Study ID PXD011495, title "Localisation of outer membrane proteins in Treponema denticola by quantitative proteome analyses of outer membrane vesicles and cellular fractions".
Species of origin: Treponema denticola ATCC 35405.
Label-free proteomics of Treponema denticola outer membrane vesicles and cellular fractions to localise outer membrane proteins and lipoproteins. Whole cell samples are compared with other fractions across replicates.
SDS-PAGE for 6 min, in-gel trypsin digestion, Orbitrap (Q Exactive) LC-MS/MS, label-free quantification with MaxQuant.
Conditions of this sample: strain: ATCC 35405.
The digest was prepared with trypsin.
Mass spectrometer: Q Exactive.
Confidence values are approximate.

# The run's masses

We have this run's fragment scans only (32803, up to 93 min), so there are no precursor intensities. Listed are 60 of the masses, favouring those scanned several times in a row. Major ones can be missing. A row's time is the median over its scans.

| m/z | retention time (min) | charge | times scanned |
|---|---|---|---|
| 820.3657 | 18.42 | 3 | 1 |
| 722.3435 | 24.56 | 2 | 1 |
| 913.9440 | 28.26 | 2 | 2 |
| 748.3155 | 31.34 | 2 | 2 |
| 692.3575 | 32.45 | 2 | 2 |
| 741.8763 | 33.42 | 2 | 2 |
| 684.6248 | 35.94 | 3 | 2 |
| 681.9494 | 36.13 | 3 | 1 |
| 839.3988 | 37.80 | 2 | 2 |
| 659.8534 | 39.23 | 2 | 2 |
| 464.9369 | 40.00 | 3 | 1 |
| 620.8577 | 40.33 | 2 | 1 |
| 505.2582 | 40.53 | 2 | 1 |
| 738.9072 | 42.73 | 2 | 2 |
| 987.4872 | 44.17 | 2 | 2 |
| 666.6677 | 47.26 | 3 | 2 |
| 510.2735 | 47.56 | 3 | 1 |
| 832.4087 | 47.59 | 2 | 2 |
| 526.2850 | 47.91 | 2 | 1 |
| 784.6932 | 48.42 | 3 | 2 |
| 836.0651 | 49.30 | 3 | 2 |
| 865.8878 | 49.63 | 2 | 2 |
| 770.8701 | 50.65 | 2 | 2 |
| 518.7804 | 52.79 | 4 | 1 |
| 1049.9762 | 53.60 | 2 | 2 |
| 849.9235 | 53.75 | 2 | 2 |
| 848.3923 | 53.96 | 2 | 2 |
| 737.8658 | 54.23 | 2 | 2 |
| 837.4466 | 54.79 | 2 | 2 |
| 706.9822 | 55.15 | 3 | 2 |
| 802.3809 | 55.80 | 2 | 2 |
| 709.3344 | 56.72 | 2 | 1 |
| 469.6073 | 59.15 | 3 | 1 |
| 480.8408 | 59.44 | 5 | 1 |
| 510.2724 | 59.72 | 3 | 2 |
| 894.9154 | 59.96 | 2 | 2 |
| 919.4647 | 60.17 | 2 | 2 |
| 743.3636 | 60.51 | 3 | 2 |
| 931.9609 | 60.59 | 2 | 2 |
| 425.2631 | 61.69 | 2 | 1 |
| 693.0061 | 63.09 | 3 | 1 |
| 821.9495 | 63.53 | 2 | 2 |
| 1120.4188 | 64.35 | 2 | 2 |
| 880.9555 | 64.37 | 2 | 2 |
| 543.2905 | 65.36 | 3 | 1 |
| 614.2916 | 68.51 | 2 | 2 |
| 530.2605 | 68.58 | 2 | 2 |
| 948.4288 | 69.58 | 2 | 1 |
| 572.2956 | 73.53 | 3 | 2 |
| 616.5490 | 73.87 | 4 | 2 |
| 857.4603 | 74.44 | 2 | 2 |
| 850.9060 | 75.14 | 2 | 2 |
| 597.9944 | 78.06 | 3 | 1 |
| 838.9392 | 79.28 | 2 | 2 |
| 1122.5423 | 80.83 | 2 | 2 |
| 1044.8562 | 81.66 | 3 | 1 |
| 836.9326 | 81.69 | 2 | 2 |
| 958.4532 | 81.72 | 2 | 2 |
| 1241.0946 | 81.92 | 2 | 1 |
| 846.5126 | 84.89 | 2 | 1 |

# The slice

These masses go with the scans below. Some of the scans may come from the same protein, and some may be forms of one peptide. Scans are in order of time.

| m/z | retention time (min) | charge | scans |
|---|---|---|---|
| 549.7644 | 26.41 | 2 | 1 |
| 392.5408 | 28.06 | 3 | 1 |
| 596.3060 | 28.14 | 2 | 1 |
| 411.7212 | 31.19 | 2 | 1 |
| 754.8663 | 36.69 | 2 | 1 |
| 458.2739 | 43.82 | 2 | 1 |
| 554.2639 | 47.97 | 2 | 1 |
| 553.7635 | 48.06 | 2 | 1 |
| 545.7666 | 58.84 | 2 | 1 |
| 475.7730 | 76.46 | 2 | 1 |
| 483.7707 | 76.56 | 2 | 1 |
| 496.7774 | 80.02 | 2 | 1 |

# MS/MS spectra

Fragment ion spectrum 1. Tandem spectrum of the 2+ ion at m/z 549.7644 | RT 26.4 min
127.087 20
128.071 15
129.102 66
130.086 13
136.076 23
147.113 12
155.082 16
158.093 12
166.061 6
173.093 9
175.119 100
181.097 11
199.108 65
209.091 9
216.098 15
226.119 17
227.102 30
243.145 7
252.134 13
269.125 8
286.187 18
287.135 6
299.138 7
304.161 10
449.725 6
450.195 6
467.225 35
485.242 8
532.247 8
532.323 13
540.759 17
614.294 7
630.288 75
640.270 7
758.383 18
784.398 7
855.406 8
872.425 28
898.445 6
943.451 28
Identified fragments: 128.071 is a1, 136.076 is imm(Y), 158.093 is y1-NH3, 175.119 is y1, 199.108 is a2, 209.091 is b2-H2O, 226.119 is b4-H2O^2, 227.102 is b2, 243.145 is int(NK), 287.135 is y2-NH3, 304.161 is y2, 450.195 is y3-NH3, 467.225 is y3, 540.759 is p-H2O^2, 614.294 is b5-H2O, 630.288 is y4, 758.383 is y5, 855.406 is y6-NH3, 872.425 is y6
Peptide candidates:
- [Delta:H(2)C(2)]-EANKYYER 0.85
Source protein: Iron compound ABC transporter, periplasmic iron compound-binding protein, putative (TDE_0748, Q73PP9)

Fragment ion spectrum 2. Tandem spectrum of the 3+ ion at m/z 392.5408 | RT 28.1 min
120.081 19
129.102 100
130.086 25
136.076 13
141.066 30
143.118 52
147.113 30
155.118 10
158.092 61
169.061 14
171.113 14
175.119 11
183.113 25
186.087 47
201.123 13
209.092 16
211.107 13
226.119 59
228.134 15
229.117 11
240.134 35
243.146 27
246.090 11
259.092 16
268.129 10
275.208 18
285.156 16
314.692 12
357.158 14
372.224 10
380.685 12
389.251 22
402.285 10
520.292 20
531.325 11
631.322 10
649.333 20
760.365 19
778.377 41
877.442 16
Identified fragments: 129.102 is y1-H2O, 130.086 is y1-NH3, 147.113 is y1, 211.107 is b2-NH3, 228.134 is b2, 275.208 is y2, 285.156 is int(NAV), 372.224 is y3-NH3, 380.685 is y6-H2O^2, 389.251 is y3, 520.292 is y4, 631.322 is y5-H2O, 649.333 is y5, 760.365 is y6-H2O, 778.377 is y6, 877.442 is y7
Peptide candidates:
- INAVEEMNKK 0.99
Source protein: Iron compound ABC transporter, periplasmic iron compound-binding protein, putative (TDE_0748, Q73PP9)

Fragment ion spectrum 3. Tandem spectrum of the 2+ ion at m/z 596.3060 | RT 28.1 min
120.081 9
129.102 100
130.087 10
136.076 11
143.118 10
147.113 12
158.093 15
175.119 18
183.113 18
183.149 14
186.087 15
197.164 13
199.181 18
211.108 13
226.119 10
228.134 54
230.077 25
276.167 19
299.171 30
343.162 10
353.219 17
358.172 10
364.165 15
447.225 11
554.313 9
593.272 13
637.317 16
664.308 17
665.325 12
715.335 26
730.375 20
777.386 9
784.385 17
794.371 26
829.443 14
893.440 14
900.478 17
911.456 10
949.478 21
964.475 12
Against scan 2, the neutral mass is about 16.00 Da heavier. Recurring here: scan 2's b2 and y1. Moved by the same mass: that scan's y5 to 665.325, y6 to 794.371, y7 to 893.440.
Identified fragments: 129.102 is y1-H2O, 130.087 is y1-NH3, 147.113 is y1, 211.108 is b2-NH3, 228.134 is b2, 299.171 is b3, 447.225 is y7^2, 665.325 is y5, 730.375 is y6-CH4SO, 794.371 is y6, 829.443 is y7-CH4SO, 893.440 is y7, 900.478 is y8-CH4SO, 964.475 is y8
Peptide candidates:
- INAVEEM[Oxidation]NKK 0.99
Source protein: Iron compound ABC transporter, periplasmic iron compound-binding protein, putative (TDE_0748, Q73PP9)
Apparently also in the isolation window: KITAIATQGC[Carbamidomethyl]K [z=2] - 364.165 is y3, 593.272 is y5, 664.308 is y6, 949.478 is y9

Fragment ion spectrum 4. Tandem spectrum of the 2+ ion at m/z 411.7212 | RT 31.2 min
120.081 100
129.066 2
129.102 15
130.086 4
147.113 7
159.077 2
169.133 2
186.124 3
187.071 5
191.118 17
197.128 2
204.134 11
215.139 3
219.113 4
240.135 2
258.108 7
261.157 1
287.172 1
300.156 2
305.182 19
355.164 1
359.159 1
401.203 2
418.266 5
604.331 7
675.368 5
Identified fragments: 120.081 is imm(F), 129.066 is int(AG), 129.102 is y1-H2O, 130.086 is y1-NH3, 147.113 is y1, 159.077 is int(TG), 186.124 is y2-H2O, 187.071 is int(GE), 191.118 is a2, 197.128 is int(IT-H2O), 204.134 is y2, 215.139 is int(IT), 219.113 is b2, 258.108 is int(AGE), 287.172 is y3-H2O, 300.156 is int(GEI), 305.182 is y3, 401.203 is int(GEIT), 418.266 is y4, 604.331 is y6, 675.368 is y7
Peptide candidates:
- FAGEITGK 0.99
Source protein: Iron compound ABC transporter, periplasmic iron compound-binding protein, putative (TDE_0748, Q73PP9)

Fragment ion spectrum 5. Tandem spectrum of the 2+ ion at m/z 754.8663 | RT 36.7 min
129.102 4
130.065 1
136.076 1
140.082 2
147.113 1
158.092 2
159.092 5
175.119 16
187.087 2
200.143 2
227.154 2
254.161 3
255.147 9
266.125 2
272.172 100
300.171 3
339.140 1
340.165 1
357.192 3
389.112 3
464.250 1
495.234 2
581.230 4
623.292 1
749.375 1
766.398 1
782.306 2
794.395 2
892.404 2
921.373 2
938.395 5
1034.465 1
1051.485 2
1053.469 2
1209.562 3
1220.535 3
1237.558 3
Identified fragments: 158.092 is y1-NH3, 159.092 is imm(W), 175.119 is y1, 254.161 is y2-H2O, 255.147 is y2-NH3, 266.125 is int(HQ), 272.172 is y2, 300.171 is b2, 339.140 is int(SNH), 357.192 is b3, 766.398 is a7, 794.395 is b7, 1034.465 is b9-NH3, 1053.469 is y9, 1209.562 is y11, 1220.535 is b11-NH3, 1237.558 is b11
Peptide candidates:
- WIGVSNHQEADPR 0.99
Source protein: Iron compound ABC transporter, periplasmic iron compound-binding protein, putative (TDE_0748, Q73PP9)

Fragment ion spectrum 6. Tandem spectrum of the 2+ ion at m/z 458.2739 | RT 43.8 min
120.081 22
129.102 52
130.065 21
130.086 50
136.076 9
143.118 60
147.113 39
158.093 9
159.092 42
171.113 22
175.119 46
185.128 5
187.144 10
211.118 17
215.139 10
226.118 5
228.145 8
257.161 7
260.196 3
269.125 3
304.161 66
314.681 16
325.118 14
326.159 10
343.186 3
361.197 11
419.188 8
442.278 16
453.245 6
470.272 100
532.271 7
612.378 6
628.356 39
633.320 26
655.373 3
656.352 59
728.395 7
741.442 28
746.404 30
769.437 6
Identified fragments: 129.102 is y1-H2O, 130.086 is y1-NH3, 147.113 is y1, 159.092 is imm(W), 211.118 is b2-NH3, 228.145 is b2, 260.196 is y2, 442.278 is a4, 453.245 is b4-NH3, 470.272 is b4, 628.356 is a5, 656.352 is b5, 741.442 is a6, 769.437 is b6
Peptide candidates:
- ARLEWIK 0.70
Source protein: Iron compound ABC transporter, periplasmic iron compound-binding protein, putative (TDE_0748, Q73PP9), if the peptide is right
Apparently also in the isolation window: AVLTIDER [z=2] - 171.113 is b2, 175.119 is y1, 304.161 is y2, 419.188 is y3, 532.271 is y4, 633.320 is y5, 746.404 is y6

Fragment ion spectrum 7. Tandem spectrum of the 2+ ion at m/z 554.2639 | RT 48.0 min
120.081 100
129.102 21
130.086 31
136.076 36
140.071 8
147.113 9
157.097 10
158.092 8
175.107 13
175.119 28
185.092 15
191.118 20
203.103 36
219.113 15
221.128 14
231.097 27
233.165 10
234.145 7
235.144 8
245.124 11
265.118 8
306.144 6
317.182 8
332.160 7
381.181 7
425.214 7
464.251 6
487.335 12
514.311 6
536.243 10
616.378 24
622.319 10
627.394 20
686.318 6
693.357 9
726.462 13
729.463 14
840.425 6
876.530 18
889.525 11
Identified fragments: 120.081 is imm(F), 129.102 is y1-H2O, 130.086 is y1-NH3, 147.113 is y1, 175.107 is a2, 185.092 is b2-H2O, 203.103 is b2, 234.145 is y2, 306.144 is int(FAS), 317.182 is y3-CH4SO, 332.160 is b3-H2O, 381.181 is y3, 464.251 is y4-CH4SO, 622.319 is y6-CH4SO, 686.318 is y6, 693.357 is y7-CH4SO, 840.425 is y8-CH4SO
Peptide candidates:
- TTFASAFM[Oxidation]SK with an M+1 precursor 0.99
Source protein: Iron compound ABC transporter, periplasmic iron compound-binding protein, putative (TDE_0748, Q73PP9)

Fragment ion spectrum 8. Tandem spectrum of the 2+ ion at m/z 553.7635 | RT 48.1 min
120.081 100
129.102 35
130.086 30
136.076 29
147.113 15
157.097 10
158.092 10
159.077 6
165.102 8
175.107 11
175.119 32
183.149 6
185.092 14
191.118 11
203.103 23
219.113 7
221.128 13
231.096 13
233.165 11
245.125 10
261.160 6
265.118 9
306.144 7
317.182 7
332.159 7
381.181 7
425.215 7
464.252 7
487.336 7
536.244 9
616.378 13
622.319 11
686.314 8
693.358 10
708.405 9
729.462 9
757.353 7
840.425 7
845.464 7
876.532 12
Identified fragments: 120.081 is imm(F), 129.102 is y1-H2O, 130.086 is y1-NH3, 147.113 is y1, 175.107 is a2, 185.092 is b2-H2O, 203.103 is b2, 306.144 is int(FAS), 317.182 is y3-CH4SO, 332.159 is b3-H2O, 381.181 is y3, 464.252 is y4-CH4SO, 622.319 is y6-CH4SO, 686.314 is y6, 693.358 is y7-CH4SO, 757.353 is y7, 840.425 is y8-CH4SO
Peptide candidates:
- TTFASAFM[Oxidation]SK 0.99
Source protein: Iron compound ABC transporter, periplasmic iron compound-binding protein, putative (TDE_0748, Q73PP9)

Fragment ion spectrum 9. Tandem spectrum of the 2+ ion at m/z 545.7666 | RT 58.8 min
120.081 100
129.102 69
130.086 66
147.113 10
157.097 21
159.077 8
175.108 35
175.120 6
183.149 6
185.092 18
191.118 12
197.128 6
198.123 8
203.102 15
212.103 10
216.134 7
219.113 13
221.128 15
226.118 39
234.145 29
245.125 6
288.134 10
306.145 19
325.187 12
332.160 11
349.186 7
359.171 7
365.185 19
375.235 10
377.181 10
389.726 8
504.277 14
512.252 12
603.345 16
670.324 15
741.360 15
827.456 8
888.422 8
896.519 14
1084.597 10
Against scan 8, this peptide measures about 15.99 Da lighter. The peaks in common include scan 8's b2 and y1. Moved by the same mass: scan 8's y3 to 365.185, y6 to 670.324, y7 to 741.360.
Identified fragments: 120.081 is imm(F), 129.102 is y1-H2O, 130.086 is y1-NH3, 147.113 is y1, 159.077 is int(AS), 175.108 is a2, 185.092 is b2-H2O, 191.118 is int(FA-CO), 203.102 is b2, 216.134 is y2-H2O, 219.113 is int(FA), 234.145 is y2, 288.134 is int(FAS-H2O), 306.145 is int(FAS), 332.160 is b3-H2O, 365.185 is y3, 377.181 is int(FASA), 512.252 is y4, 670.324 is y6, 741.360 is y7, 888.422 is y8
Peptide candidates:
- TTFASAFMSK 0.99
Source protein: Iron compound ABC transporter, periplasmic iron compound-binding protein, putative (TDE_0748, Q73PP9)

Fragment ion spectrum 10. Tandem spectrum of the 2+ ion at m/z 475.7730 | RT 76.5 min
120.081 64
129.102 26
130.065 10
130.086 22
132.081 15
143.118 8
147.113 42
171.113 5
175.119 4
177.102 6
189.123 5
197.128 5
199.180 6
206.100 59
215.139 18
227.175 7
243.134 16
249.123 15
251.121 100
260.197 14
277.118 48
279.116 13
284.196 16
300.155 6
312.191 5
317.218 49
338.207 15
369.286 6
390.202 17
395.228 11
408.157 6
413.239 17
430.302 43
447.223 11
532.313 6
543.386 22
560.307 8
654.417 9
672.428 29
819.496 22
Identified fragments: 120.081 is imm(F), 129.102 is y1-H2O, 130.086 is y1-NH3, 143.118 is int(LG-CO), 147.113 is y1, 171.113 is int(LG), 199.180 is int(IL-CO), 215.139 is int(EI-CO), 227.175 is int(IL), 243.134 is int(EI), 249.123 is int(FE-CO), 251.121 is a2, 260.197 is y2, 277.118 is int(FE), 279.116 is b2, 284.196 is int(ILG), 317.218 is y3, 390.202 is int(FEI), 408.157 is b3, 413.239 is int(EILG), 430.302 is y4, 543.386 is y5, 654.417 is y6-H2O, 672.428 is y6, 819.496 is y7
Peptide candidates:
- MFEILGIK 0.99
Source protein: Iron compound ABC transporter, periplasmic iron compound-binding protein, putative (TDE_0748, Q73PP9)

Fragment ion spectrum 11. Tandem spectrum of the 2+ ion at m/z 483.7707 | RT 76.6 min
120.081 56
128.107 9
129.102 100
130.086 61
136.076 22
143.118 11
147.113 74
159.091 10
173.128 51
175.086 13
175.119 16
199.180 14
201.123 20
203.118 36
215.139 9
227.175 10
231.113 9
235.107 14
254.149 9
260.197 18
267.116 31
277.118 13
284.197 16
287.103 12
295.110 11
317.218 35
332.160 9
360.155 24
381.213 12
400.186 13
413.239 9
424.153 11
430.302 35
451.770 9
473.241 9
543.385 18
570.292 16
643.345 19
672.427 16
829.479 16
Against scan 10, the neutral mass is about 16.00 Da heavier. Shared peaks include that scan's y1, y2, y3, y4, y5 and y6. Shifted by that mass: scan 10's b2 to 295.110, b3 to 424.153.
Identified fragments: 120.081 is imm(F), 129.102 is y1-H2O, 130.086 is y1-NH3, 147.113 is y1, 199.180 is int(IL-CO), 227.175 is int(IL), 231.113 is b2-CH4SO, 260.197 is y2, 267.116 is a2, 277.118 is int(FE), 284.197 is int(ILG), 295.110 is b2, 317.218 is y3, 360.155 is b3-CH4SO, 413.239 is int(EILG), 424.153 is b3, 430.302 is y4, 451.770 is p-CH4SO^2, 473.241 is b4-CH4SO, 543.385 is y5, 643.345 is b6-CH4SO, 672.427 is y6
Peptide candidates:
- M[Oxidation]FEILGIK 0.99
Source protein: Iron compound ABC transporter, periplasmic iron compound-binding protein, putative (TDE_0748, Q73PP9)

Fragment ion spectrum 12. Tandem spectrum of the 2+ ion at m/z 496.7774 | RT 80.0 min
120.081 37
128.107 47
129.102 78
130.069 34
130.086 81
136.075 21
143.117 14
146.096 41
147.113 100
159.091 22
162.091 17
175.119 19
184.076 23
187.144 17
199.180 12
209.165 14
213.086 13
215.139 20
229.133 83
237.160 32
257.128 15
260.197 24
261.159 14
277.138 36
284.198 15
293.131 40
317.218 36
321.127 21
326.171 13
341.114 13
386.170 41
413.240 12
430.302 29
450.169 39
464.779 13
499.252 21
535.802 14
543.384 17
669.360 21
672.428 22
Against scan 11, the neutral mass is about 26.01 Da heavier. Recurring here: that scan's y1, y2, y3, y4, y5 and y6. Shifted by that mass: scan 11's b2 to 321.127, b3 to 450.169.
Identified fragments: 120.081 is imm(F), 129.102 is y1-H2O, 130.086 is y1-NH3, 147.113 is y1, 257.128 is b2-CH4SO, 260.197 is y2, 284.198 is int(ILG), 293.131 is a2, 317.218 is y3, 321.127 is b2, 386.170 is b3-CH4SO, 413.240 is int(EILG), 430.302 is y4, 450.169 is b3, 464.779 is p-CH4SO^2, 499.252 is b4-CH4SO, 543.384 is y5, 669.360 is b6-CH4SO, 672.428 is y6
Peptide candidates:
- [Delta:H(2)C(2)]-M[Oxidation]FEILGIK 0.90
Source protein: Iron compound ABC transporter, periplasmic iron compound-binding protein, putative (TDE_0748, Q73PP9)

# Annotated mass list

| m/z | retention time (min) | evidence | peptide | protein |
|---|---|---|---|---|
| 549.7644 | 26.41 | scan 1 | [Delta:H(2)C(2)]-EANKYYER | Iron compound ABC transporter, periplasmic iron compound-binding protein, putative (Q73PP9) |
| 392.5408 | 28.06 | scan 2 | INAVEEMNKK | Iron compound ABC transporter, periplasmic iron compound-binding protein, putative (Q73PP9) |
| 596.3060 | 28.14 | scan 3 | INAVEEM[Oxidation]NKK | Iron compound ABC transporter, periplasmic iron compound-binding protein, putative (Q73PP9) |
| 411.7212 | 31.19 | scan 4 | FAGEITGK | Iron compound ABC transporter, periplasmic iron compound-binding protein, putative (Q73PP9) |
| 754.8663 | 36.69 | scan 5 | WIGVSNHQEADPR | Iron compound ABC transporter, periplasmic iron compound-binding protein, putative (Q73PP9) |
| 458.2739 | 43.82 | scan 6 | ARLEWIK (uncertain) | Iron compound ABC transporter, periplasmic iron compound-binding protein, putative (Q73PP9), if the peptide is right |
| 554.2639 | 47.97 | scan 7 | TTFASAFM[Oxidation]SK with an M+1 precursor | Iron compound ABC transporter, periplasmic iron compound-binding protein, putative (Q73PP9) |
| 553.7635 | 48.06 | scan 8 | TTFASAFM[Oxidation]SK | Iron compound ABC transporter, periplasmic iron compound-binding protein, putative (Q73PP9) |
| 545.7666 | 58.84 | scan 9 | TTFASAFMSK | Iron compound ABC transporter, periplasmic iron compound-binding protein, putative (Q73PP9) |
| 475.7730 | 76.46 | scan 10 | MFEILGIK | Iron compound ABC transporter, periplasmic iron compound-binding protein, putative (Q73PP9) |
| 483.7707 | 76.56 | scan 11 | M[Oxidation]FEILGIK | Iron compound ABC transporter, periplasmic iron compound-binding protein, putative (Q73PP9) |
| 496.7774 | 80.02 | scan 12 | [Delta:H(2)C(2)]-M[Oxidation]FEILGIK | Iron compound ABC transporter, periplasmic iron compound-binding protein, putative (Q73PP9) |

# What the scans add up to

- Scans 1, 2, 3, 4, 5, 7, 8, 9, 10, 11 and 12: 6 peptides of Iron compound ABC transporter, periplasmic iron compound-binding protein, putative (TDE_0748, Q73PP9). These scans cover residues 183-195, 203-210, 213-220, 225-234, 239-248 and 263-270 of its 385 residues. Scan 6 may belong here too.